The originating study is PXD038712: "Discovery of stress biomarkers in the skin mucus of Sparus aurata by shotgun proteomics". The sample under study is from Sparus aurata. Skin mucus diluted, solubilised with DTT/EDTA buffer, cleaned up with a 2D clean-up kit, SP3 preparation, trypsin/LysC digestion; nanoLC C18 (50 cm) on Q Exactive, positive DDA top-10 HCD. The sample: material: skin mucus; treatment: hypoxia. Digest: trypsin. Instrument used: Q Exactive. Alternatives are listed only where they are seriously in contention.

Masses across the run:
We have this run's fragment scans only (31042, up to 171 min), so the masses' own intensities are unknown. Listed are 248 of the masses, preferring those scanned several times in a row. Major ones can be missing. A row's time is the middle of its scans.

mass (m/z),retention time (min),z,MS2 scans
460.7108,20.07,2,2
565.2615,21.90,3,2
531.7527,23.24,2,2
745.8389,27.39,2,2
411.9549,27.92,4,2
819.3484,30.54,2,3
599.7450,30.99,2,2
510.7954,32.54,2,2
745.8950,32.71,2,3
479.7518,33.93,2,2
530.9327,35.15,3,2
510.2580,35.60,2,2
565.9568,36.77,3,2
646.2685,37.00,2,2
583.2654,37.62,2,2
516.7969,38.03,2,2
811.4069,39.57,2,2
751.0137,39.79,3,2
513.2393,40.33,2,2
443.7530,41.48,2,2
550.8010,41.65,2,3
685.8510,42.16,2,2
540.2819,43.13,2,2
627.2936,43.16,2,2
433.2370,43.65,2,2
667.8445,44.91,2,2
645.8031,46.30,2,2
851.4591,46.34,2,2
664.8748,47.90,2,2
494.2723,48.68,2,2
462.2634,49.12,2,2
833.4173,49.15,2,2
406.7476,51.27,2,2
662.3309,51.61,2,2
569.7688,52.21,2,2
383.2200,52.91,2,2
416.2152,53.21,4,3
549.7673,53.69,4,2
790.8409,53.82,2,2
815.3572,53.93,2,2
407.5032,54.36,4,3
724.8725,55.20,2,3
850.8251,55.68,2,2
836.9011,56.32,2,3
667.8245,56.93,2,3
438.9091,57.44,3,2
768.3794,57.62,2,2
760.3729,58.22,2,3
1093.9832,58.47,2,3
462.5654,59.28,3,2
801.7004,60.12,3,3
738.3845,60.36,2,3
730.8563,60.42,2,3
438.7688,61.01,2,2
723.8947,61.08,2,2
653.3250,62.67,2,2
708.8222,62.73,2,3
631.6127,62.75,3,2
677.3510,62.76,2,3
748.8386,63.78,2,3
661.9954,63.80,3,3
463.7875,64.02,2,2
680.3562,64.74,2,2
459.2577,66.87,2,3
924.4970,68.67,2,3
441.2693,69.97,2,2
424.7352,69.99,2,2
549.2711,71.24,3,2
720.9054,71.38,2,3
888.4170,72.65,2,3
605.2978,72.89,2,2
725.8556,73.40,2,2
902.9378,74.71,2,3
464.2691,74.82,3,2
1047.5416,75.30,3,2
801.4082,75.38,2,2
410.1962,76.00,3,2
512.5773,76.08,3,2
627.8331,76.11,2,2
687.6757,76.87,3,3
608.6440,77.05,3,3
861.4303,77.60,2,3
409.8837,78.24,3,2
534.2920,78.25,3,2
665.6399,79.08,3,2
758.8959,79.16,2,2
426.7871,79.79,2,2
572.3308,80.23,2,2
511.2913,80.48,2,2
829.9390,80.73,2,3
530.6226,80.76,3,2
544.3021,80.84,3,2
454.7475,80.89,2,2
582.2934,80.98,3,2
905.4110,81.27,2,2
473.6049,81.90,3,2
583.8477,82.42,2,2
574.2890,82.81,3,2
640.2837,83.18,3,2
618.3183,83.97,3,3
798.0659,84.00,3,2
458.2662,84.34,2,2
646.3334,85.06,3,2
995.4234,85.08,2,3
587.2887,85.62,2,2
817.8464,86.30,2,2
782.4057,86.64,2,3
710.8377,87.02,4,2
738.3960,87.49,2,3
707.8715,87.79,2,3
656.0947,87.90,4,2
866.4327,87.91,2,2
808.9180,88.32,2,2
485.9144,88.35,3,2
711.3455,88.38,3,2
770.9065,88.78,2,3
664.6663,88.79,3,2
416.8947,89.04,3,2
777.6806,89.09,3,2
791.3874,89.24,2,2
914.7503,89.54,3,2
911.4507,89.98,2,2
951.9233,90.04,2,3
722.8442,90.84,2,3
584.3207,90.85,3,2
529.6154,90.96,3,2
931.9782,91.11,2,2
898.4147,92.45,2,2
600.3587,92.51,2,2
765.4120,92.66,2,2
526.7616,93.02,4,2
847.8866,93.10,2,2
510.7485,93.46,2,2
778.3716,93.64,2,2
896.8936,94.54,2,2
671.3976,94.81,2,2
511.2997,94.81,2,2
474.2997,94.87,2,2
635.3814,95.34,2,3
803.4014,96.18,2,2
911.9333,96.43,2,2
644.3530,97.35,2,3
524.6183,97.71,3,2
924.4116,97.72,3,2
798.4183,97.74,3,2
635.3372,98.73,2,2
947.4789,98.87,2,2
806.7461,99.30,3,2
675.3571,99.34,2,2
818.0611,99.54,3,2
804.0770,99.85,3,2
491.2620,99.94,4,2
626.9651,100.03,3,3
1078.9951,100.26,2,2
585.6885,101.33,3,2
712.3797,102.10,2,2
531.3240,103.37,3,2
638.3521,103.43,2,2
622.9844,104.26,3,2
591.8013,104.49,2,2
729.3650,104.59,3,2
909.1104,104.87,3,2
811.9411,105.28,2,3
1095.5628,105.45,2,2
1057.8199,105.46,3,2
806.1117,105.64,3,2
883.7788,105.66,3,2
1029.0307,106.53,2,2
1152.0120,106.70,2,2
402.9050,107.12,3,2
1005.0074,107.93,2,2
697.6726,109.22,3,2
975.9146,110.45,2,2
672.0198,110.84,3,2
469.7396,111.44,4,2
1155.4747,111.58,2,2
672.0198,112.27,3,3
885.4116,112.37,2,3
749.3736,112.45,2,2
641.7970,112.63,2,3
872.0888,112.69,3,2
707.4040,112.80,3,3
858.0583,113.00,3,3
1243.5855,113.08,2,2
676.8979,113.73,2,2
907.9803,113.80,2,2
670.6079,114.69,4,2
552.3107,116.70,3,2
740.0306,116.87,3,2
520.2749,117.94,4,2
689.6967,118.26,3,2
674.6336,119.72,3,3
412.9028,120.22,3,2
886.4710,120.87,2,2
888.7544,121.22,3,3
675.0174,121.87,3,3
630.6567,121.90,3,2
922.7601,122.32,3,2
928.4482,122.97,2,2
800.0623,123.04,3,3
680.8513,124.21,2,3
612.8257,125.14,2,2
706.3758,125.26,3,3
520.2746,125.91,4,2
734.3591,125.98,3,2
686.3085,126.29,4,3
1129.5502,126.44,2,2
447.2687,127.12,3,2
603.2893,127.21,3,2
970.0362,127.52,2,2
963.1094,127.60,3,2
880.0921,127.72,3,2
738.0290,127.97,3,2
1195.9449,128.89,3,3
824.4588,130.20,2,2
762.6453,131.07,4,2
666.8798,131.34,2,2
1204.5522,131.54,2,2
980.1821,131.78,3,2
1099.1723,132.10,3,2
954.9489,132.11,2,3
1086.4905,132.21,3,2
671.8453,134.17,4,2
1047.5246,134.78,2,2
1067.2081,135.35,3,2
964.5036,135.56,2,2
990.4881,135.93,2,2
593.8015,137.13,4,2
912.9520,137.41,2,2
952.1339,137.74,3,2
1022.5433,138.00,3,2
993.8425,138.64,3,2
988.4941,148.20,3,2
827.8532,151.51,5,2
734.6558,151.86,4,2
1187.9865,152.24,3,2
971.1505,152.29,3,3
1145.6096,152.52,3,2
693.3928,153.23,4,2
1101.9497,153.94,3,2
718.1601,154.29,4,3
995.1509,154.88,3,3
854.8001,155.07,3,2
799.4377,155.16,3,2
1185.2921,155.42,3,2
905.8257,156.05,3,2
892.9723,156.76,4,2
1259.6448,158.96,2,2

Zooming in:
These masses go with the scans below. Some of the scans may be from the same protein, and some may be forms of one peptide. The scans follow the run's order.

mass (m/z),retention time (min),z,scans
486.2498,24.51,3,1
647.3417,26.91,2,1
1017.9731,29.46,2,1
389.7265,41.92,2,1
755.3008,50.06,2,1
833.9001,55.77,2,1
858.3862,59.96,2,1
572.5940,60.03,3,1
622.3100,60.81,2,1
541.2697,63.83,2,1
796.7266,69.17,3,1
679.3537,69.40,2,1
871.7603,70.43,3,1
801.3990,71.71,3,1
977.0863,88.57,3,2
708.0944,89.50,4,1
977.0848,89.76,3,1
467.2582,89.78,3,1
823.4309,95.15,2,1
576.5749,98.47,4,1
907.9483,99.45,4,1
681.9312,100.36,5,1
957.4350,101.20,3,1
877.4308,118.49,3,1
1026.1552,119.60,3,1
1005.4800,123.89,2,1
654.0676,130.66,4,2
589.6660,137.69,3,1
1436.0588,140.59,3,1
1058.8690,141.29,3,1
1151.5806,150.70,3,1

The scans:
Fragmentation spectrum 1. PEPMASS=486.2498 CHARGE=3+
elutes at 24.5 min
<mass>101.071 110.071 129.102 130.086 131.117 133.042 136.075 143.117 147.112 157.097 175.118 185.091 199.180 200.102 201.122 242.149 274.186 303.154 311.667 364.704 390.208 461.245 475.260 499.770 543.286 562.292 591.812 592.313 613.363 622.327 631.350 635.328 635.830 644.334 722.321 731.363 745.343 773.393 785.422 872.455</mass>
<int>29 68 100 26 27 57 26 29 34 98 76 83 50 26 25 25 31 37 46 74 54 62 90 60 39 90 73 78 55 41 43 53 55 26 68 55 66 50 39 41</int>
Candidates, best first:
- KLHQDIC[Carbamidomethyl]TASQR [very high]
Source protein: Oxysterol-binding protein (LOC115575913, A0A671TYZ2)
Assigned peaks: 101.071 [immonium Q]; 110.071 [immonium H]; 133.042 [immonium C(cam)]; 175.118 [y_1]; 303.154 [b_5-NH3^2]; 311.667 [b_5^2]; 390.208 [y_3]; 461.245 [y_4]; 562.292 [y_5]; 622.327 [b_5]; 722.321 [y_6]

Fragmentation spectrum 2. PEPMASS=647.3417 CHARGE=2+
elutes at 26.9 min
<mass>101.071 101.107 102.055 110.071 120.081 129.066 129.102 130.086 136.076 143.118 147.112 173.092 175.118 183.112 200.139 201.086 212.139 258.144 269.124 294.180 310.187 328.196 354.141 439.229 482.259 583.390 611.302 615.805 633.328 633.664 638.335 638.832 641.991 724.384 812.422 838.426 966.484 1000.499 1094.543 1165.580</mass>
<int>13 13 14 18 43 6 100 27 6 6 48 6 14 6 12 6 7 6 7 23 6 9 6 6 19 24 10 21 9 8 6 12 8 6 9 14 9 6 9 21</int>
Candidates, best first:
- KAQQNLESTFK [very high]
Source protein: Thyroid hormone receptor interactor 10 (TRIP10, A0A671U1C6)
Assigned peaks: 101.071 [immonium Q]; 101.107 [a_1]; 102.055 [immonium E]; 120.081 [immonium F]; 129.102 [y_1-H2O]; 130.086 [y_1-NH3]; 147.112 [y_1]; 183.112 [b_2-NH3]; 200.139 [b_2]; 294.180 [y_2]; 310.187 [b_3-H2O]; 328.196 [b_3]; 439.229 [b_4-NH3]; 482.259 [y_4]; 611.302 [y_5]; 638.335 [parent-H2O^2]; 638.832 [parent-NH3^2]; 724.384 [y_6]; 812.422 [b_7]; 838.426 [y_7]; 966.484 [y_8]; 1000.499 [b_9]; 1094.543 [y_9]; 1165.580 [y_10]

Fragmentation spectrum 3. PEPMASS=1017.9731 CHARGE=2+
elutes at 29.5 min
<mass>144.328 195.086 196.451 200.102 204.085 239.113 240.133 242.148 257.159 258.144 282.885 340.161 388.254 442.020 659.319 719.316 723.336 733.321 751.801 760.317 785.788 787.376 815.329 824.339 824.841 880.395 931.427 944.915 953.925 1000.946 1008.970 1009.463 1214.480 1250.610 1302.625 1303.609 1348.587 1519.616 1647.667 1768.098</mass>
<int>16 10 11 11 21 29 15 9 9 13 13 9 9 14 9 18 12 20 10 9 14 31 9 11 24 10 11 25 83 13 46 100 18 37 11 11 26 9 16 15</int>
Candidates, best first:
- THTAEEC[Carbamidomethyl]RNDYAAQLQK [high]
Source protein: Thyroid hormone receptor interactor 10 (TRIP10, A0A671U1C6)
Assigned peaks: 239.113 [b_2]; 257.159 [y_2-H2O]; 258.144 [y_2-NH3]; 340.161 [b_3]; 388.254 [y_3]; 751.801 [b_13-NH3^2]; 760.317 [b_13^2]; 815.329 [b_14-H2O^2]; 824.339 [b_14^2]; 944.915 [b_16^2]; 1008.970 [parent-H2O^2]; 1009.463 [parent-NH3^2]; 1214.480 [b_10]; 1519.616 [b_13]; 1647.667 [b_14]

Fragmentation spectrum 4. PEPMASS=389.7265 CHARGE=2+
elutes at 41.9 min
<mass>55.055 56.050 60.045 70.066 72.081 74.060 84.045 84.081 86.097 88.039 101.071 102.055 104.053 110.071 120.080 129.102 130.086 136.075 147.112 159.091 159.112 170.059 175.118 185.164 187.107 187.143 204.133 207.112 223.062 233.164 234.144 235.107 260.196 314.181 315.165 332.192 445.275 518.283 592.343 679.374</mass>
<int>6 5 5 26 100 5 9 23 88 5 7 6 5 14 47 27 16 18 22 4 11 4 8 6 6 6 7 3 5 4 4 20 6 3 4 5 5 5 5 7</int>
Candidates, best first:
- VSFLQGK [very high]
Source protein: Clustered mitochondria protein homolog (si:ch211-166a6.5, A0A671VX12)
Assigned peaks: 60.045 [immonium S]; 72.081 [immonium V]; 84.045 [immonium Q-NH3]; 84.081 [immonium K-NH3]; 86.097 [immonium L/I]; 101.071 [immonium Q]; 120.080 [immonium F]; 129.102 [y_1-H2O]; 130.086 [y_1-NH3]; 147.112 [y_1]; 159.112 [a_2]; 187.107 [b_2]; 204.133 [y_2]; 207.112 [internal SF-CO]; 235.107 [internal SF]; 314.181 [y_3-H2O]; 315.165 [y_3-NH3]; 332.192 [y_3]; 445.275 [y_4]; 592.343 [y_5]; 679.374 [y_6]

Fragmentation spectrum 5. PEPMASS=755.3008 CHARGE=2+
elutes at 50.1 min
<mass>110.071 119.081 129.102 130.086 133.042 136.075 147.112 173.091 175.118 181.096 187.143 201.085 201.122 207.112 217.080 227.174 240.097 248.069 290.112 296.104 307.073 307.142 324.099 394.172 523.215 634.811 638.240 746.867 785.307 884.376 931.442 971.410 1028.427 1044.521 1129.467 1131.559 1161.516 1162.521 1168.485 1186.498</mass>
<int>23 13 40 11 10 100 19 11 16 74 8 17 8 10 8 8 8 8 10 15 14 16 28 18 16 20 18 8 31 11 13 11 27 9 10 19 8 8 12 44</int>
Candidates, best first:
- YC[Carbamidomethyl]GTGSVFDESC[Carbamidomethyl]K [very high]
Source protein: chitinase (LOC115583589, A0A671VA65)
Assigned peaks: 129.102 [y_1-H2O]; 130.086 [y_1-NH3]; 133.042 [immonium C(cam)]; 136.075 [immonium Y]; 147.112 [y_1]; 217.080 [internal ES]; 248.069 [internal SC[Carbamidomethyl]]; 290.112 [y_2-NH3]; 296.104 [a_2]; 307.142 [y_2]; 324.099 [b_2]; 394.172 [y_3]; 523.215 [y_4]; 638.240 [y_5]; 785.307 [y_6]; 884.376 [y_7]; 971.410 [y_8]; 1028.427 [y_9]; 1129.467 [y_10]; 1168.485 [y_11-H2O]; 1186.498 [y_11]

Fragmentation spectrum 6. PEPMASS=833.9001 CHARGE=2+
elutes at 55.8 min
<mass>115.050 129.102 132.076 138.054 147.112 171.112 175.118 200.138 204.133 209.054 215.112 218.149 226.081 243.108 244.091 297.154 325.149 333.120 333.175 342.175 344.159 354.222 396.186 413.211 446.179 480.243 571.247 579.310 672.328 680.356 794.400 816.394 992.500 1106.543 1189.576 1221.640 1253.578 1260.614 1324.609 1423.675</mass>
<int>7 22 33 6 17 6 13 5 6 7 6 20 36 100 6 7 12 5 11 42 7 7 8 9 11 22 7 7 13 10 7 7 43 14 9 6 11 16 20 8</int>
Candidates, best first: no reliable match

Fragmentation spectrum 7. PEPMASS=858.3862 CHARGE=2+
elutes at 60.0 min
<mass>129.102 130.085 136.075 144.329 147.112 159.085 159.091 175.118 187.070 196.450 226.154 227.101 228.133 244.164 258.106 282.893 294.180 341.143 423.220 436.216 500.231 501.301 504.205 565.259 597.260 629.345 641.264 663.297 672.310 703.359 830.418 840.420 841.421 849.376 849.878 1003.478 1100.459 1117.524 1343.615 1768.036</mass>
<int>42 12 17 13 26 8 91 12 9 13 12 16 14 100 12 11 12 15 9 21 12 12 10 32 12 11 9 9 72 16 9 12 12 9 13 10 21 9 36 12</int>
Candidates, best first:
- EGWPENYHSDSGLPK [very high]
Source protein: Clustered mitochondria protein homolog (si:ch211-166a6.5, A0A671VX12)
Assigned peaks: 129.102 [y_1-H2O]; 130.085 [y_1-NH3]; 136.075 [immonium Y]; 147.112 [y_1]; 159.091 [immonium W]; 187.070 [b_2]; 226.154 [y_2-H2O]; 227.101 [internal PE]; 244.164 [y_2]; 341.143 [internal PEN]; 501.301 [y_5]; 504.205 [internal PENY]; 641.264 [internal PENYH]; 672.310 [y_12^2]; 703.359 [y_7]; 840.420 [y_8]; 841.421 [y_8 13C]; 849.376 [parent-H2O^2]; 849.878 [parent-H2O^2 13C]; 1003.478 [y_9]; 1117.524 [y_10]; 1343.615 [y_12]

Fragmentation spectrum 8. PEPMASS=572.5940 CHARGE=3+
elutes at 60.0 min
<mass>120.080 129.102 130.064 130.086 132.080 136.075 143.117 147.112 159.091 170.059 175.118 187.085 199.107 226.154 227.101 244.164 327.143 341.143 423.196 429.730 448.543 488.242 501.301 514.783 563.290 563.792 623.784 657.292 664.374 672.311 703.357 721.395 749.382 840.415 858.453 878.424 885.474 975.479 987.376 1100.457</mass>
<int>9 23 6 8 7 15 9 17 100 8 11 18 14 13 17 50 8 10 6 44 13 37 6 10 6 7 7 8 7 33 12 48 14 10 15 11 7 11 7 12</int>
The same neutral mass as scan 7, at another charge and at about the same time. Recurring here: scan 7's y_1, y_2, y_5, y_7, y_8 and y_12^2.
Candidates, best first:
- EGWPENYHSDSGLPK [very high]
Source protein: Clustered mitochondria protein homolog (si:ch211-166a6.5, A0A671VX12)
Assigned peaks: 129.102 [y_1-H2O]; 130.086 [y_1-NH3]; 136.075 [immonium Y]; 147.112 [y_1]; 159.091 [immonium W]; 199.107 [internal PE-CO]; 226.154 [y_2-H2O]; 227.101 [internal PE]; 244.164 [y_2]; 341.143 [internal PEN]; 448.543 [y_12^3]; 501.301 [y_5]; 623.784 [y_11^2]; 672.311 [y_12^2]; 703.357 [y_7]; 840.415 [y_8]
Further peaks fit a co-eluting peptide: DGLHGFQITR [z=2] - 175.118 [y_1]; 423.196 [b_4]; 664.374 [y_5]; 721.395 [y_6]; 858.453 [y_7]

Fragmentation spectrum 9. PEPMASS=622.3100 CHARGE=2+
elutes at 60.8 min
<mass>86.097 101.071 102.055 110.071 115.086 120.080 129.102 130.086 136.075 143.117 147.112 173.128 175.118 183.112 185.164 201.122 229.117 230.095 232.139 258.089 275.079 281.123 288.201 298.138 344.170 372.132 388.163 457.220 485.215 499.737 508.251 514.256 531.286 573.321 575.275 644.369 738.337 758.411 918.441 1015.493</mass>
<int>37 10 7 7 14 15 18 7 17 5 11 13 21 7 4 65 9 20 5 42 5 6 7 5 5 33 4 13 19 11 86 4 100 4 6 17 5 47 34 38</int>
Candidates, best first:
- DLPC[Carbamidomethyl]NLPTTGR [very high]
Source protein: non-specific serine/threonine protein kinase (zmp:0000000881, A0A671Y3S1)
Assigned peaks: 86.097 [immonium L/I]; 175.118 [y_1]; 201.122 [a_2]; 229.117 [b_2]; 230.095 [internal PC[Carbamidomethyl]-CO]; 232.139 [y_2]; 258.089 [internal PC[Carbamidomethyl]]; 275.079 [internal C[Carbamidomethyl]N]; 372.132 [internal PC[Carbamidomethyl]N]; 388.163 [internal C[Carbamidomethyl]NL]; 485.215 [internal LPC[Carbamidomethyl]N]; 499.737 [y_9-NH3^2]; 508.251 [y_9^2]; 514.256 [y_5-NH3]; 531.286 [y_5]; 644.369 [y_6]; 758.411 [y_7]; 918.441 [y_8]; 1015.493 [y_9]

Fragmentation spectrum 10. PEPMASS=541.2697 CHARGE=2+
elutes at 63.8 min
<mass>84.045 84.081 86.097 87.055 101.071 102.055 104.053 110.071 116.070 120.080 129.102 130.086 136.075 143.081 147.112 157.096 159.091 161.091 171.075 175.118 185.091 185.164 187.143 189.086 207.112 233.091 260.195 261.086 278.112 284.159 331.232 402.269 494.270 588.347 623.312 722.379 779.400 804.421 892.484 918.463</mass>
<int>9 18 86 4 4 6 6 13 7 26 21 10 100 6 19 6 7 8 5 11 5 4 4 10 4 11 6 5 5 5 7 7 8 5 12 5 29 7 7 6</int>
Candidates, best first:
- YNDTWAAIK [very high]
Source protein: non-specific serine/threonine protein kinase (zmp:0000000881, A0A671Y3S1)
Assigned peaks: 84.081 [immonium K-NH3]; 86.097 [immonium L/I]; 87.055 [immonium N]; 129.102 [y_1-H2O]; 130.086 [y_1-NH3]; 136.075 [immonium Y]; 143.081 [internal AA]; 147.112 [y_1]; 159.091 [immonium W]; 260.195 [y_2]; 261.086 [b_2-NH3]; 278.112 [b_2]; 331.232 [y_3]; 402.269 [y_4]; 588.347 [y_5]; 804.421 [y_7]; 918.463 [y_8]

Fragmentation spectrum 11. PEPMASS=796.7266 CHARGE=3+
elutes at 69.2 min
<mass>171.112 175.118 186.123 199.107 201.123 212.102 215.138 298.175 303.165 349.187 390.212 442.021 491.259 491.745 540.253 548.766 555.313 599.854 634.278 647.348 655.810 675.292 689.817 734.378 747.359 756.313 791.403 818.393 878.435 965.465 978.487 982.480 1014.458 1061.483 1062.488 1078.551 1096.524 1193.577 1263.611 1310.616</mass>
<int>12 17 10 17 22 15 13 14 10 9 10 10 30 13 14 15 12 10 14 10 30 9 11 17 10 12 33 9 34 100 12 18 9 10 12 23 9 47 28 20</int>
Candidates, best first:
- TPVKEPNSENVDISSGSGVTGWK [very high]
Source protein: small monomeric GTPase (RAB10, A0A671V9L4)
Assigned peaks: 171.112 [a_2]; 199.107 [b_2]; 201.123 [internal IS]; 212.102 [internal PN]; 298.175 [b_3]; 390.212 [y_3]; 491.259 [y_4]; 491.745 [b_9^2]; 540.253 [b_10-NH3^2]; 548.766 [b_10^2]; 555.313 [b_5]; 647.348 [y_6]; 655.810 [b_12^2]; 734.378 [y_7]; 747.359 [b_14-NH3^2]; 791.403 [y_8]; 878.435 [y_9]; 965.465 [y_10]; 982.480 [b_9]; 1078.551 [y_11]; 1096.524 [b_10]; 1193.577 [y_12]; 1310.616 [b_12]

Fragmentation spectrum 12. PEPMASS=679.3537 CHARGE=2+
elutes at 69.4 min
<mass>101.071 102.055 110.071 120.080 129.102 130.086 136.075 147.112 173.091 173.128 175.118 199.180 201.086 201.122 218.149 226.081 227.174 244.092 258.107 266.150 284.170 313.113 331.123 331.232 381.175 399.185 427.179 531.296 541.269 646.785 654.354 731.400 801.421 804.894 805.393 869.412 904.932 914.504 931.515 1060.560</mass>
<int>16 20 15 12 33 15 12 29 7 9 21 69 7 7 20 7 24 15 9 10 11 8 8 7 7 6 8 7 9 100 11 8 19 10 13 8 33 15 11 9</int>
Candidates, best first:
- QDSILFIEQHK [high]
Source protein: Thyroid hormone receptor interactor 10 (TRIP10, A0A671U1C6)
Assigned peaks: 101.071 [a_1]; 102.055 [immonium E]; 110.071 [immonium H]; 120.080 [immonium F]; 129.102 [y_1-H2O]; 130.086 [y_1-NH3]; 147.112 [y_1]; 226.081 [b_2-H2O]; 244.092 [b_2]; 284.170 [y_2]; 313.113 [b_3-H2O]; 331.123 [b_3]; 427.179 [b_4-NH3]; 541.269 [y_4]; 654.354 [y_5]; 801.421 [y_6]; 914.504 [y_7]

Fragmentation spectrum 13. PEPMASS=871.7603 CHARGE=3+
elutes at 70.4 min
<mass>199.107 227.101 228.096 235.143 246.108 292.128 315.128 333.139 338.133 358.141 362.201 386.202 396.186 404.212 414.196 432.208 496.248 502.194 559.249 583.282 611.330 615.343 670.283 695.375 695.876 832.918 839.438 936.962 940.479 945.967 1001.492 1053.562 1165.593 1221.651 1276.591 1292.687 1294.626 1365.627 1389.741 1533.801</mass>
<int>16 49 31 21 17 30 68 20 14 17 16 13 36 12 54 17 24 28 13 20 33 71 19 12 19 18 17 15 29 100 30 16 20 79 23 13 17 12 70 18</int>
Candidates, best first:
- SSASVYQPEMGSPAPAITSHPGVTNK [very high]
Source protein: Oxysterol-binding protein (LOC115575913, A0A671TYZ2)
Assigned peaks: 199.107 [internal PE-CO]; 227.101 [internal PE]; 228.096 [b_3-H2O]; 246.108 [b_3]; 292.128 [internal YQ]; 315.128 [b_4-H2O]; 333.139 [b_4]; 358.141 [internal PEM]; 362.201 [y_3]; 404.212 [a_5]; 414.196 [b_5-H2O]; 432.208 [b_5]; 502.194 [internal PEMGS]; 611.330 [y_12^2]; 615.343 [y_6]; 695.375 [y_14^2]; 695.876 [y_14^2 13C]; 832.918 [y_17^2]; 839.438 [y_8]; 936.962 [y_19-H2O^2]; 940.479 [y_9]; 945.967 [y_19^2]; 1001.492 [y_20-NH3^2]; 1053.562 [y_10]; 1221.651 [y_12]; 1292.687 [y_13]; 1389.741 [y_14]; 1533.801 [y_16]

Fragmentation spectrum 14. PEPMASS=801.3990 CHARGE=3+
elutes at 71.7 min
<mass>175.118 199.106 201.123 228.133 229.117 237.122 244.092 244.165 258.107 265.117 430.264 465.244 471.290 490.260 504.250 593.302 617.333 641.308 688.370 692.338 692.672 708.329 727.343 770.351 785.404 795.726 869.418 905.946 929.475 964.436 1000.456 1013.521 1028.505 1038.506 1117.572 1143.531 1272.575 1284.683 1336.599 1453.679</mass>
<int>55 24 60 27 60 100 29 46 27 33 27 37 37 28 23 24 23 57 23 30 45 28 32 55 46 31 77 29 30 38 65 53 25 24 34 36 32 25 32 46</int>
Candidates, best first:
- DIVHQDLKPENIMVEHNTNR [very high]
Source protein: non-specific serine/threonine protein kinase (zmp:0000000881, A0A671Y3S1)
Assigned peaks: 175.118 [y_1]; 201.123 [a_2]; 228.133 [internal NI]; 229.117 [b_2]; 244.092 [internal QD]; 465.244 [b_4]; 504.250 [y_4]; 593.302 [b_5]; 641.308 [y_5]; 692.338 [y_17^3]; 692.672 [y_17^3 13C]; 708.329 [b_6]; 727.343 [y_12^2]; 770.351 [y_6]; 795.726 [parent-NH3^3]; 869.418 [y_7]; 1000.456 [y_8]; 1453.679 [y_12]

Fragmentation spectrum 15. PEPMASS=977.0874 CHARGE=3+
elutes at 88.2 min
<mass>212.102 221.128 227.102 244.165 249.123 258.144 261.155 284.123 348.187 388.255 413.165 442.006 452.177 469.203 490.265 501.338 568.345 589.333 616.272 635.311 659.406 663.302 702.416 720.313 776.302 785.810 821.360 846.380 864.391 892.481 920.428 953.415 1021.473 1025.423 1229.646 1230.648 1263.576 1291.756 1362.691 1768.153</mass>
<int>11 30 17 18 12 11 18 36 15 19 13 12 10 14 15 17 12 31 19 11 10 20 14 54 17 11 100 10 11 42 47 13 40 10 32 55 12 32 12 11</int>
Candidates, best first:
- TFPADANFC[Carbamidomethyl]PEGETENQTVTGGEESNK [high]
Source protein: Clustered mitochondria protein homolog (si:ch211-166a6.5, A0A671VX12)
Assigned peaks: 221.128 [a_2]; 227.102 [internal PE]; 249.123 [b_2]; 258.144 [internal VTG]; 261.155 [y_2]; 284.123 [internal PAD]; 348.187 [y_3]; 413.165 [internal PEGE]; 469.203 [internal PADAN]; 616.272 [internal PADANF]; 720.313 [y_7]; 821.360 [y_8]; 846.380 [b_8-H2O]; 864.391 [b_8]; 920.428 [y_9]; 953.415 [y_18^2]; 1021.473 [y_10]; 1263.576 [y_12]

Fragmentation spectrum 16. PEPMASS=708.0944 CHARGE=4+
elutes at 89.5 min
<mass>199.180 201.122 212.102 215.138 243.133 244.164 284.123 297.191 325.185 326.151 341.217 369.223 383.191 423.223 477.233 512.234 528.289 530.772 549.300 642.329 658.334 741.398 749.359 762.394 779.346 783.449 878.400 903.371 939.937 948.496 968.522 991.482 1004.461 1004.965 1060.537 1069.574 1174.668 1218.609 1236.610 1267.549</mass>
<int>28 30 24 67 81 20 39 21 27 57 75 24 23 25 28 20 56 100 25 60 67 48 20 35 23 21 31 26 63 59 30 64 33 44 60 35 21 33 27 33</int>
Candidates, best first:
- PADVEFEDYTQGIKPATSDSSLHPPK [high]
Source protein: Thyroid hormone receptor interactor 10 (TRIP10, A0A671U1C6)
Assigned peaks: 244.164 [y_2]; 284.123 [b_3]; 341.217 [y_3]; 383.191 [b_4]; 512.234 [b_5]; 903.371 [b_8]; 1218.609 [y_12-H2O]; 1236.610 [y_12]

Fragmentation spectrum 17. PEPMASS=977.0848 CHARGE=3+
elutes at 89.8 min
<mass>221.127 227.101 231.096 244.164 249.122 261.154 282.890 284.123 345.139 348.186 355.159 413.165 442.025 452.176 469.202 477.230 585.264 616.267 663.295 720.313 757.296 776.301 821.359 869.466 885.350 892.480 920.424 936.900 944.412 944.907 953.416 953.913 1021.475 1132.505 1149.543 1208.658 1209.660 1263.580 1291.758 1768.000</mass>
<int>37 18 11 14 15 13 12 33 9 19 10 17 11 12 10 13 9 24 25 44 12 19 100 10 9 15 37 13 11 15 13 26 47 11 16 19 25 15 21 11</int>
Same precursor as scan 15, but 2 min later. Shared peaks include scan 15's y_2, y_3, y_7, y_8, y_9, y_10, y_12 and y_18^2.
Candidates, best first:
- TFPADANFC[Carbamidomethyl]PEGETENQTVTGGEESNK [high]
Source protein: Clustered mitochondria protein homolog (si:ch211-166a6.5, A0A671VX12)
Assigned peaks: 221.127 [a_2]; 227.101 [internal PE]; 231.096 [internal ET]; 249.122 [b_2]; 261.154 [y_2]; 284.123 [internal PAD]; 345.139 [internal TEN]; 348.186 [y_3]; 355.159 [internal PADA]; 413.165 [internal PEGE]; 469.202 [internal PADAN]; 477.230 [y_4]; 585.264 [b_6-H2O]; 616.267 [internal PADANF]; 663.295 [y_6]; 720.313 [y_7]; 821.359 [y_8]; 920.424 [y_9]; 944.412 [y_18-H2O^2]; 944.907 [y_18-NH3^2]; 953.416 [y_18^2]; 953.913 [y_18^2 13C]; 1021.475 [y_10]; 1132.505 [y_11-NH3]; 1149.543 [y_11]; 1263.580 [y_12]

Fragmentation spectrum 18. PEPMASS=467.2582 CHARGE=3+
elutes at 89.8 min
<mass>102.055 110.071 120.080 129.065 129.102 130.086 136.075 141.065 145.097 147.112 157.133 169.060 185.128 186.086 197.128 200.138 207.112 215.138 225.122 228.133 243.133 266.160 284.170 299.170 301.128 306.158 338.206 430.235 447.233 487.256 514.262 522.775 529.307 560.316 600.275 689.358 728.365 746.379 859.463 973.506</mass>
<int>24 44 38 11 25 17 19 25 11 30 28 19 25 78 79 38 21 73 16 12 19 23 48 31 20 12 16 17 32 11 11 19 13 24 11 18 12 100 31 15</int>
Candidates, best first:
- ELIANLGEIYHK [very high]
Source protein: EH domain-containing protein 1 (EHD1, A0A671WGY5)
Assigned peaks: 102.055 [a_1]; 110.071 [immonium H]; 129.102 [y_1-H2O]; 130.086 [y_1-NH3]; 136.075 [immonium Y]; 147.112 [y_1]; 157.133 [internal IA-CO]; 185.128 [internal IA]; 186.086 [internal AN]; 200.138 [internal NL-CO]; 215.138 [a_2]; 225.122 [b_2-H2O]; 228.133 [internal NL]; 243.133 [b_2]; 266.160 [y_2-H2O]; 284.170 [y_2]; 299.170 [internal IAN]; 301.128 [internal YH]; 338.206 [b_3-H2O]; 430.235 [y_7^2]; 447.233 [y_3]; 487.256 [y_8^2]; 514.262 [y_9-NH3^2]; 522.775 [y_9^2]; 560.316 [y_4]; 689.358 [y_5]; 728.365 [y_6-H2O]; 746.379 [y_6]; 859.463 [y_7]; 973.506 [y_8]

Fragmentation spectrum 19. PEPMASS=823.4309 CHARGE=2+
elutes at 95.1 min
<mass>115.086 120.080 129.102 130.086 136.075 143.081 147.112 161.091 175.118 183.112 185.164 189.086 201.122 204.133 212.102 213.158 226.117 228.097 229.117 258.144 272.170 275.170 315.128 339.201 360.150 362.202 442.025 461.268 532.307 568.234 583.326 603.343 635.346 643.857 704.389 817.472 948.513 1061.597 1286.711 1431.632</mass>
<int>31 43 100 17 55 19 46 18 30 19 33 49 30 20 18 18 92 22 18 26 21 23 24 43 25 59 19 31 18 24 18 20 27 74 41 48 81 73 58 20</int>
Candidates, best first:
- STGNPQLMLTAAVSAGK [very high]
Source protein: chitinase (LOC115583589, A0A671VA65)
Assigned peaks: 115.086 [internal AA-CO]; 129.102 [y_1-H2O]; 130.086 [y_1-NH3]; 143.081 [internal AA]; 147.112 [y_1]; 161.091 [a_2]; 189.086 [b_2]; 204.133 [y_2]; 212.102 [internal NP]; 226.117 [internal PQ]; 228.097 [b_3-H2O]; 258.144 [y_3-NH3]; 275.170 [y_3]; 339.201 [internal PQL]; 360.150 [b_4]; 362.202 [y_4]; 461.268 [y_5]; 532.307 [y_6]; 568.234 [b_6-NH3]; 583.326 [internal PQLML]; 603.343 [y_7]; 635.346 [y_13-NH3^2]; 643.857 [y_13^2]; 704.389 [y_8]; 817.472 [y_9]; 948.513 [y_10]; 1061.597 [y_11]; 1286.711 [y_13]

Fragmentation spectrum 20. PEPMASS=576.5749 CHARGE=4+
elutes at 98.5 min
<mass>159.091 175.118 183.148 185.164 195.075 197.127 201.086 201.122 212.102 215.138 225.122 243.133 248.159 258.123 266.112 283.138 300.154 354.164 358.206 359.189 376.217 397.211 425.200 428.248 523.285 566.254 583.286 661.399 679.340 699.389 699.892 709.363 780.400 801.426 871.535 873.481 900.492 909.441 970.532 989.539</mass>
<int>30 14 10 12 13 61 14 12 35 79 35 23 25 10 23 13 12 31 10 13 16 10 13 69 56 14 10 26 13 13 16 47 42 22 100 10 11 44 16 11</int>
Candidates, best first:
- VKLEGHELPPTLPDHLVPPSK [low]
Source protein: EH domain-containing protein 1 (EHD1, A0A671WGY5), if the peptide is right
Assigned peaks: 397.211 [b_7^2]; 428.248 [y_4]; 699.389 [y_13^2]; 699.892 [y_13^2 13C]; 989.539 [y_9]

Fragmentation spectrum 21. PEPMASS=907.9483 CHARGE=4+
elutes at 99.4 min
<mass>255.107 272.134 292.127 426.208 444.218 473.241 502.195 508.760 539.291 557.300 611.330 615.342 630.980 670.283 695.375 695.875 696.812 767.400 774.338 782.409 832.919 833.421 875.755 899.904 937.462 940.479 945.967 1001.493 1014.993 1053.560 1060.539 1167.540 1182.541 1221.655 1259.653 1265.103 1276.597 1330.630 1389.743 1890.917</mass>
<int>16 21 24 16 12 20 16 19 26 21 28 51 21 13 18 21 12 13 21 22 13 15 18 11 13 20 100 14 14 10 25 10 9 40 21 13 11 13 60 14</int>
Against scan 13, the neutral mass is about 1015.51 Da heavier. The peaks in common include scan 13's y_9, y_10, y_12, y_12^2, y_14, y_14^2, y_17^2 and y_19^2.
Candidates, best first:
- NR[Deamidated]ATLPQYASSASVYQPEMGSPAPAITSHPGVTNK [high]
Source protein: Oxysterol-binding protein (LOC115575913, A0A671TYZ2)
Assigned peaks: 255.107 [b_2-NH3]; 272.134 [b_2]; 292.127 [internal QY]; 426.208 [b_4-H2O]; 444.218 [b_4]; 473.241 [b_8^2]; 502.195 [internal PEMGS]; 508.760 [b_9^2]; 539.291 [b_5-H2O]; 557.300 [b_5]; 611.330 [y_12^2]; 615.342 [y_6]; 630.980 [y_19^3]; 695.375 [y_14^2]; 695.875 [y_14^2 13C]; 767.400 [y_16^2]; 782.409 [b_7]; 832.919 [y_17^2]; 833.421 [y_17^2 13C]; 937.462 [y_19-NH3^2]; 940.479 [y_9]; 945.967 [y_19^2]; 1001.493 [y_20-NH3^2]; 1053.560 [y_10]; 1221.655 [y_12]; 1330.630 [b_13-H2O]; 1389.743 [y_14]; 1890.917 [y_19]

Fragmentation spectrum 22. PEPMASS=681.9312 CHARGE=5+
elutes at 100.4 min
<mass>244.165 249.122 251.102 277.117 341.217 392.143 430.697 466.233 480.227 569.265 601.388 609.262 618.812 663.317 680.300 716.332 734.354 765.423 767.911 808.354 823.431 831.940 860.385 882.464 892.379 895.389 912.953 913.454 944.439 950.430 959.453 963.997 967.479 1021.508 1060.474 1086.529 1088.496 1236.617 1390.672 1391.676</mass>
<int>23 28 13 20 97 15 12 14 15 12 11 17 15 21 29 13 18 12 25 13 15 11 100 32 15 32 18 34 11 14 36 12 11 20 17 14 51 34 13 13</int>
Compared with scan 16, the neutral mass is about 576.27 Da heavier. Recurring here: scan 16's y_2, y_3 and y_12. Shifted by that mass: scan 16's b_3 to 860.385 (b_8 here), b_4 to 959.453 (b_9 here), b_5 to 1088.496 (b_10 here).
Candidates, best first:
- SGFERPADVEFEDYTQGIKPATSDSSLHPPK [high]
Source protein: Thyroid hormone receptor interactor 10 (TRIP10, A0A671U1C6)
Assigned peaks: 244.165 [y_2]; 249.122 [internal FE-CO]; 277.117 [internal FE]; 341.217 [y_3]; 392.143 [internal FED]; 430.697 [b_8^2]; 480.227 [b_9^2]; 618.812 [y_12^2]; 765.423 [y_7]; 767.911 [y_15^2]; 823.431 [y_16-NH3^2]; 831.940 [y_16^2]; 860.385 [b_8]; 882.464 [y_17^2]; 959.453 [b_9]; 963.997 [y_18^2]; 967.479 [y_9]; 1021.508 [y_19^2]; 1088.496 [b_10]; 1236.617 [y_12]

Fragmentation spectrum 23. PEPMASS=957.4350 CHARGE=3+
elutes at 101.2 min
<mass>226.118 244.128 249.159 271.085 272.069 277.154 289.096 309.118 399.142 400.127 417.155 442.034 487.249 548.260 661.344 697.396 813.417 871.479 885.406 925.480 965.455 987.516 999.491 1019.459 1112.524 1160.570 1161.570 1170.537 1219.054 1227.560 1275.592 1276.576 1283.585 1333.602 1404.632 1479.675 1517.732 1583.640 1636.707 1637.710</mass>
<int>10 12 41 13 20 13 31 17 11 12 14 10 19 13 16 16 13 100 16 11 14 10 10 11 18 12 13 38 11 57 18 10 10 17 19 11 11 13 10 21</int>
Candidates, best first:
- QC[Carbamidomethyl]QPPVC[Carbamidomethyl]THNMLEDSSDPILNC[Carbamidomethyl]VR [high]
Source protein: Glycogen [starch] synthase (GYS1, A0A671VQQ0)
Assigned peaks: 226.118 [internal QP]; 271.085 [b_2-H2O]; 272.069 [b_2-NH3]; 289.096 [b_2]; 399.142 [b_3-H2O]; 400.127 [b_3-NH3]; 417.155 [b_3]; 548.260 [y_4]; 661.344 [y_5]; 871.479 [y_7]; 1160.570 [y_10]; 1161.570 [y_10 13C]; 1227.560 [y_21^2]; 1275.592 [y_11]; 1404.632 [y_12]; 1517.732 [y_13]
Further peaks fit a co-eluting peptide: IYSDTYGDINYNEFAK [z=2] - 277.154 [b_2]; 885.406 [y_7]; 1170.537 [y_10]; 1333.602 [y_11]; 1636.707 [y_14]

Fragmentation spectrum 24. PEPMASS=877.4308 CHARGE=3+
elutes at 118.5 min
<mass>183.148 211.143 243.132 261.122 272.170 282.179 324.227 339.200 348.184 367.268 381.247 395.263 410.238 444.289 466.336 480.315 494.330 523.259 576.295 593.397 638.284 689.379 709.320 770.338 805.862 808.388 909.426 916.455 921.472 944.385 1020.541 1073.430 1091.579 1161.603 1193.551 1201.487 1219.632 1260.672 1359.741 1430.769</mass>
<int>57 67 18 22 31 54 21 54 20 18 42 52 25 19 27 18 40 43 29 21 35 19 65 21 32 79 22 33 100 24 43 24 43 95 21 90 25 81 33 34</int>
Candidates, best first:
- KGAGDQEEEEQPLQAVLVADSFNR [high]
Source protein: Translation initiation factor eIF2B subunit epsilon (EIF2B5, A0A671Y6H5)
Assigned peaks: 339.200 [internal QPL]; 410.238 [internal PLQA]; 523.259 [y_4]; 638.284 [y_5]; 709.320 [y_6]; 770.338 [b_14^2]; 805.862 [b_15^2]; 808.388 [y_7]; 921.472 [y_8]; 944.385 [b_9]; 1020.541 [y_9]; 1073.430 [b_10]; 1091.579 [y_10]; 1201.487 [b_11]; 1219.632 [y_11]
Further peaks fit a co-eluting peptide: LPLAVVGSNTIIEVNSK [z=2] - 211.143 [b_2]; 324.227 [b_3]; 348.184 [y_3]; 395.263 [b_4]; 494.330 [b_5]; 576.295 [y_5]; 593.397 [b_6]; 689.379 [y_6]; 1161.603 [y_11]; 1260.672 [y_12]; 1359.741 [y_13]; 1430.769 [y_14]

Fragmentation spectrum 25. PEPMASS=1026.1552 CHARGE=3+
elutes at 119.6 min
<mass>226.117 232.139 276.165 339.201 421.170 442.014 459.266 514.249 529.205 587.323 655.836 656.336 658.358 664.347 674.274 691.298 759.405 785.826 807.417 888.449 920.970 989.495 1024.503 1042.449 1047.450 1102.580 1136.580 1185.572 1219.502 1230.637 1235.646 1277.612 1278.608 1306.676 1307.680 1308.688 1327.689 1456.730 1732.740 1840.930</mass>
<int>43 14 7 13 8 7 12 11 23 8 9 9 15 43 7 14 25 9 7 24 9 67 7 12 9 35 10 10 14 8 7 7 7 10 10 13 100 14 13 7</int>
Candidates, best first:
- GVYEQNPQM[Oxidation]GDPSSLEPQITETAQNIGR via the M+1 peak [moderate]
- GVYEQNPQMGDP[Oxidation]SSLEPQITETAQNIGR via the M+1 peak [very low]
Source protein: Thyroid hormone receptor interactor 10 (TRIP10, A0A671U1C6)
Assigned peaks, taking the likeliest candidate: 226.117 [internal PQ]; 232.139 [y_2]; 339.201 [internal PQI]; 421.170 [internal YEQ]; 459.266 [y_4]; 514.249 [internal PSSLE]; 587.323 [y_5]; 655.836 [y_12-NH3^2]; 656.336 [y_12-NH3^2 13C]; 658.358 [y_6]; 664.347 [y_12^2]; 674.274 [b_6-NH3]; 691.298 [b_6]; 759.405 [y_7]; 888.449 [y_8]; 920.970 [y_17^2]; 989.495 [y_9]; 1102.580 [y_10]; 1230.637 [y_11]; 1327.689 [y_12]; 1456.730 [y_13]; 1840.930 [y_17]

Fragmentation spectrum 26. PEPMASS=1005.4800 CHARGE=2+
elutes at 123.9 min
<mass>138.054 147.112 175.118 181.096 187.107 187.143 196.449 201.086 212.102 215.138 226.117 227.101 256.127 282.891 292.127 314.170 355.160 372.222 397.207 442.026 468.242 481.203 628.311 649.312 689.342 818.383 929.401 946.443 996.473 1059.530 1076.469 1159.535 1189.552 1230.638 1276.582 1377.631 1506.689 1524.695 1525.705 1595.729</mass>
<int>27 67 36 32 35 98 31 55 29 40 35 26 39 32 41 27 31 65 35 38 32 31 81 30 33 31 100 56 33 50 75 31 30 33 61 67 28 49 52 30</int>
Candidates, best first:
- EALTAFTSLFGEDHSQTR [very high]
Source protein: Clustered mitochondria protein homolog (si:ch211-166a6.5, A0A671VX12)
Assigned peaks: 175.118 [y_1]; 187.143 [internal LT-CO]; 201.086 [b_2]; 215.138 [internal LT]; 314.170 [b_3]; 397.207 [b_4-H2O]; 468.242 [b_5-H2O]; 628.311 [y_5]; 929.401 [y_8]; 996.473 [parent-H2O^2]; 1076.469 [y_9]; 1189.552 [y_10]; 1276.582 [y_11]; 1377.631 [y_12]; 1506.689 [y_13-H2O]; 1524.695 [y_13]; 1525.705 [y_13 13C]; 1595.729 [y_14]

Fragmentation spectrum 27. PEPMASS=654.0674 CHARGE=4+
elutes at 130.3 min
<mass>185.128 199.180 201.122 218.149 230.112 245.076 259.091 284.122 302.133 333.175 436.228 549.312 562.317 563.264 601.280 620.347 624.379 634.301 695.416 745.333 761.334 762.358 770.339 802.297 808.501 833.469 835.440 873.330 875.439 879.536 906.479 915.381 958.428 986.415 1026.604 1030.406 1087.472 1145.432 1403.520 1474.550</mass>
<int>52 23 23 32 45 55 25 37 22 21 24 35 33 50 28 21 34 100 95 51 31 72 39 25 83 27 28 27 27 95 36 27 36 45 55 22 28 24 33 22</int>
Candidates, best first:
- LADVDHDGYLDDEEFALANHLIK [high]
Source protein: EH domain-containing protein 1 (EHD1, A0A671WGY5)
Assigned peaks: 185.128 [b_2]; 436.228 [internal LANH]; 624.379 [y_5]; 695.416 [y_6]; 808.501 [y_7]; 879.536 [y_8]; 986.415 [b_9]; 1026.604 [y_9]
Further peaks fit a co-eluting peptide: TQLEELEDELQATEDAK [z=3] - 218.149 [y_2]; 230.112 [b_2]; 333.175 [y_3]; 563.264 [y_5]; 601.280 [b_5]; 634.301 [y_6]; 762.358 [y_7]; 875.439 [y_8]; 958.428 [b_8]; 1087.472 [b_9]

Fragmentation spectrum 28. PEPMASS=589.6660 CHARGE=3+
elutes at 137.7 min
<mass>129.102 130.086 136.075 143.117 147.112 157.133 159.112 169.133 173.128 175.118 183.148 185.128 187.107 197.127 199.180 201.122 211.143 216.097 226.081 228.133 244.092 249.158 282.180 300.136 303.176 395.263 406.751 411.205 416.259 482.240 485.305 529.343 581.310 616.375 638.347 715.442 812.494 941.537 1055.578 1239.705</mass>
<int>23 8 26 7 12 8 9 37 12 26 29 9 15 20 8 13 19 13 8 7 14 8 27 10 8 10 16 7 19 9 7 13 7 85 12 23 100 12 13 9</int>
Candidates, best first:
- VSMPIALNEPVSLLQR [very high]
Source protein: Oxysterol-binding protein (LOC115575913, A0A671TYZ2)
Assigned peaks: 157.133 [internal IA-CO]; 159.112 [a_2]; 169.133 [internal PV-CO]; 173.128 [internal SL-CO]; 175.118 [y_1]; 183.148 [internal PI-CO]; 185.128 [internal IA]; 187.107 [b_2]; 197.127 [internal PV]; 201.122 [internal SL]; 211.143 [internal PI]; 216.097 [internal NE-CO]; 226.081 [internal NE-H2O]; 228.133 [internal LN]; 244.092 [internal NE]; 282.180 [internal PIA]; 300.136 [b_3-H2O]; 303.176 [y_2]; 395.263 [internal PIAL]; 406.751 [y_7^2]; 416.259 [y_3]; 529.343 [y_4]; 581.310 [b_6-H2O]; 616.375 [y_5]; 638.347 [internal PIALNE]; 715.442 [y_6]; 812.494 [y_7]; 941.537 [y_8]; 1055.578 [y_9]; 1239.705 [y_11]

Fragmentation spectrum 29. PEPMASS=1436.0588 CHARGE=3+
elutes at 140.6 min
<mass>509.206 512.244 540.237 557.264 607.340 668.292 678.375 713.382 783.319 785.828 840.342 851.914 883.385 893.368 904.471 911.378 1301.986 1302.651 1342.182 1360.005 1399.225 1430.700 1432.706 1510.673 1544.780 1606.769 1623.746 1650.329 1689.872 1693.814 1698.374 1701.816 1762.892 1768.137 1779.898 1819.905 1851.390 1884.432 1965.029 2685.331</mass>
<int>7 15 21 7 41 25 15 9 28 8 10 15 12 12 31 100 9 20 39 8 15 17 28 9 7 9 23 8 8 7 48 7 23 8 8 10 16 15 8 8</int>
Candidates, best first:
- TETAHQDGAPPEYLLPGSSERPLMALLPQSSQPEAPSYLK [high]
Source protein: Clustered mitochondria protein homolog (si:ch211-166a6.5, A0A671VX12)
Assigned peaks: 512.244 [a_5]; 540.237 [b_5]; 607.340 [y_5]; 668.292 [b_6]; 678.375 [y_6]; 713.382 [internal PPEYLL]; 783.319 [b_7]; 840.342 [b_8]; 883.385 [a_9]; 893.368 [b_9-H2O]; 904.471 [y_8]; 911.378 [b_9]; 1342.182 [y_25^2]; 1510.673 [b_14]; 1544.780 [y_14]; 1623.746 [b_15]; 1689.872 [y_31-NH3^2]; 1698.374 [y_31^2]; 1701.816 [b_32^2]; 1819.905 [y_34^2]

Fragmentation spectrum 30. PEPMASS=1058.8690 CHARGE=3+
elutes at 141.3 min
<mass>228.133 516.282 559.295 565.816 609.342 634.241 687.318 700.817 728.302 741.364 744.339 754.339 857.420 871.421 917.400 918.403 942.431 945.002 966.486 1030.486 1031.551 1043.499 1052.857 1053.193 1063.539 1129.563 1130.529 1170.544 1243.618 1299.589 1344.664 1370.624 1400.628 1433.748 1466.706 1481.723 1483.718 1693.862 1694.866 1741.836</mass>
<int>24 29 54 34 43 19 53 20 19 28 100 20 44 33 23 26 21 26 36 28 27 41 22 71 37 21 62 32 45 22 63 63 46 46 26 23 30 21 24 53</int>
Candidates, best first:
- NRPQLPPVEVMATPYHTLSWLGPPC[Carbamidomethyl]ASR [high]
Source protein: Clustered mitochondria protein homolog (si:ch211-166a6.5, A0A671VX12)
Assigned peaks: 516.282 [b_9^2]; 565.816 [b_10^2]; 609.342 [b_5]; 687.318 [y_6]; 741.364 [y_13^2]; 744.339 [y_7]; 857.420 [y_8]; 871.421 [y_15^2]; 966.486 [b_17^2]; 1031.551 [b_9]; 1043.499 [y_9]; 1052.857 [parent-H2O^3]; 1053.193 [parent-NH3^3]; 1130.529 [y_10]; 1243.618 [y_11]; 1344.664 [y_12]; 1433.748 [b_13]; 1481.723 [y_13]; 1693.862 [b_15]; 1694.866 [b_15 13C]; 1741.836 [y_15]

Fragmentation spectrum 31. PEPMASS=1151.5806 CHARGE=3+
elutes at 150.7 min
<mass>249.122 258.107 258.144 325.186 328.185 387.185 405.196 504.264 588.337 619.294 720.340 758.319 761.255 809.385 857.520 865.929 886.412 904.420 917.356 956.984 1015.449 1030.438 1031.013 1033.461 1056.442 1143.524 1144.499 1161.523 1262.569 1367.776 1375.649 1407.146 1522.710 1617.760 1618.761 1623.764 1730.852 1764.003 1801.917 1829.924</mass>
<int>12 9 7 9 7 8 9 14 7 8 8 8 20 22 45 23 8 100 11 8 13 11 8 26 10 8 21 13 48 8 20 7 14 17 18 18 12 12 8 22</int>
Candidates, best first:
- LVDFLLRPQC[Carbamidomethyl]MEDLVTFITQEPSTDVEEK [high]
Source protein: Protein phosphatase 6, regulatory subunit 3 (PPP6R3, A0A671XV44)
Assigned peaks: 249.122 [internal TF]; 258.107 [internal QE]; 258.144 [y_2-H2O]; 328.185 [b_3]; 387.185 [y_3-H2O]; 405.196 [y_3]; 504.264 [y_4]; 588.337 [b_5]; 619.294 [y_5]; 720.340 [y_6]; 761.255 [internal PQC[Carbamidomethyl]MED]; 809.385 [b_13^2]; 857.520 [b_7]; 865.929 [b_14^2]; 886.412 [y_8-H2O]; 904.420 [y_8]; 956.984 [b_16-H2O^2]; 1015.449 [y_9-H2O]; 1031.013 [b_17-NH3^2]; 1033.461 [y_9]; 1144.499 [y_10-NH3]; 1161.523 [y_10]; 1262.569 [y_11]; 1375.649 [y_12]; 1522.710 [y_13]; 1617.760 [b_13]; 1618.761 [b_13 13C]; 1623.764 [y_14]; 1730.852 [b_14]; 1801.917 [a_15]; 1829.924 [b_15]

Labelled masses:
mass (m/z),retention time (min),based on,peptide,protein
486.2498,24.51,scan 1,KLHQDIC[Carbamidomethyl]TASQR,Oxysterol-binding protein (A0A671TYZ2)
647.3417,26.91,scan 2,KAQQNLESTFK,TRIP10
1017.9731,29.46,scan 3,THTAEEC[Carbamidomethyl]RNDYAAQLQK,TRIP10
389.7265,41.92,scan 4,VSFLQGK,si:ch211-166a6.5
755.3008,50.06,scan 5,YC[Carbamidomethyl]GTGSVFDESC[Carbamidomethyl]K,chitinase (A0A671VA65)
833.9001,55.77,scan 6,unlabelled,-
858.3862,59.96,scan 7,EGWPENYHSDSGLPK,si:ch211-166a6.5
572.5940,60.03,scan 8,EGWPENYHSDSGLPK,si:ch211-166a6.5
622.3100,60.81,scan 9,DLPC[Carbamidomethyl]NLPTTGR,non-specific serine/threonine protein kinase (A0A671Y3S1)
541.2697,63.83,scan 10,YNDTWAAIK,non-specific serine/threonine protein kinase (A0A671Y3S1)
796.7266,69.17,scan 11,TPVKEPNSENVDISSGSGVTGWK,RAB10
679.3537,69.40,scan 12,QDSILFIEQHK,TRIP10
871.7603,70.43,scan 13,SSASVYQPEMGSPAPAITSHPGVTNK,Oxysterol-binding protein (A0A671TYZ2)
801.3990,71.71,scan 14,DIVHQDLKPENIMVEHNTNR,non-specific serine/threonine protein kinase (A0A671Y3S1)
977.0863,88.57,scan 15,TFPADANFC[Carbamidomethyl]PEGETENQTVTGGEESNK,si:ch211-166a6.5
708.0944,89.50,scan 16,PADVEFEDYTQGIKPATSDSSLHPPK,TRIP10
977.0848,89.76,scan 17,TFPADANFC[Carbamidomethyl]PEGETENQTVTGGEESNK,si:ch211-166a6.5
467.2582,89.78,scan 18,ELIANLGEIYHK,EHD1
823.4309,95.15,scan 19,STGNPQLMLTAAVSAGK,chitinase (A0A671VA65)
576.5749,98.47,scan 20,VKLEGHELPPTLPDHLVPPSK (uncertain),"EHD1, if the peptide is right"
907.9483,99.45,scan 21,NR[Deamidated]ATLPQYASSASVYQPEMGSPAPAITSHPGVTNK,Oxysterol-binding protein (A0A671TYZ2)
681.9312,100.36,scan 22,SGFERPADVEFEDYTQGIKPATSDSSLHPPK,TRIP10
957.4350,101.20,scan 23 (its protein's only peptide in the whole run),QC[Carbamidomethyl]QPPVC[Carbamidomethyl]THNMLEDSSDPILNC[Carbamidomethyl]VR,GYS1 (rests on one peptide)
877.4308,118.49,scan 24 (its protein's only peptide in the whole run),KGAGDQEEEEQPLQAVLVADSFNR,EIF2B5 (rests on one peptide)
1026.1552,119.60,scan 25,GVYEQNPQM[Oxidation]GDPSSLEPQITETAQNIGR via the M+1 peak (site uncertain),TRIP10
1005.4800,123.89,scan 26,EALTAFTSLFGEDHSQTR,si:ch211-166a6.5
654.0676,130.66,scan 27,LADVDHDGYLDDEEFALANHLIK,EHD1
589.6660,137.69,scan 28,VSMPIALNEPVSLLQR,Oxysterol-binding protein (A0A671TYZ2)
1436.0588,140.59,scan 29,TETAHQDGAPPEYLLPGSSERPLMALLPQSSQPEAPSYLK,si:ch211-166a6.5
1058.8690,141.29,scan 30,NRPQLPPVEVMATPYHTLSWLGPPC[Carbamidomethyl]ASR,si:ch211-166a6.5
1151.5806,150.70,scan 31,LVDFLLRPQC[Carbamidomethyl]MEDLVTFITQEPSTDVEEK,PPP6R3

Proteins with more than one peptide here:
- Scans 1, 13, 21 and 28: 4 peptides of Oxysterol-binding protein (LOC115575913, A0A671TYZ2). These scans cover residues 213-247, 372-383 and 546-561 of its 896 residues.
- Scans 2, 3, 12, 16, 22 and 25: 6 peptides of Thyroid hormone receptor interactor 10 (TRIP10, A0A671U1C6). These scans cover residues 154-164, 212-228, 295-336 and 398-425 of its 533 residues.
- Scans 4, 7, 8, 15, 17, 26, 29 and 30: 6 peptides of Clustered mitochondria protein homolog (si:ch211-166a6.5, A0A671VX12). These scans cover residues 175-214, 300-327, 563-589, 603-617, 998-1004 and 1136-1153 of its 1405 residues.
- Scans 5 and 19: 2 peptides of chitinase (LOC115583589, A0A671VA65). These scans cover residues 187-203 and 467-479 of its 484 residues.
- Scans 9, 10 and 14: 3 peptides of non-specific serine/threonine protein kinase (zmp:0000000881, A0A671Y3S1). These scans cover residues 21-29, 119-138 and 445-455 of its 494 residues.
- Scans 18 and 27: 2 peptides of EH domain-containing protein 1 (EHD1, A0A671WGY5). These scans cover residues 325-336 and 482-504 of its 532 residues. Scan 20 may belong here too.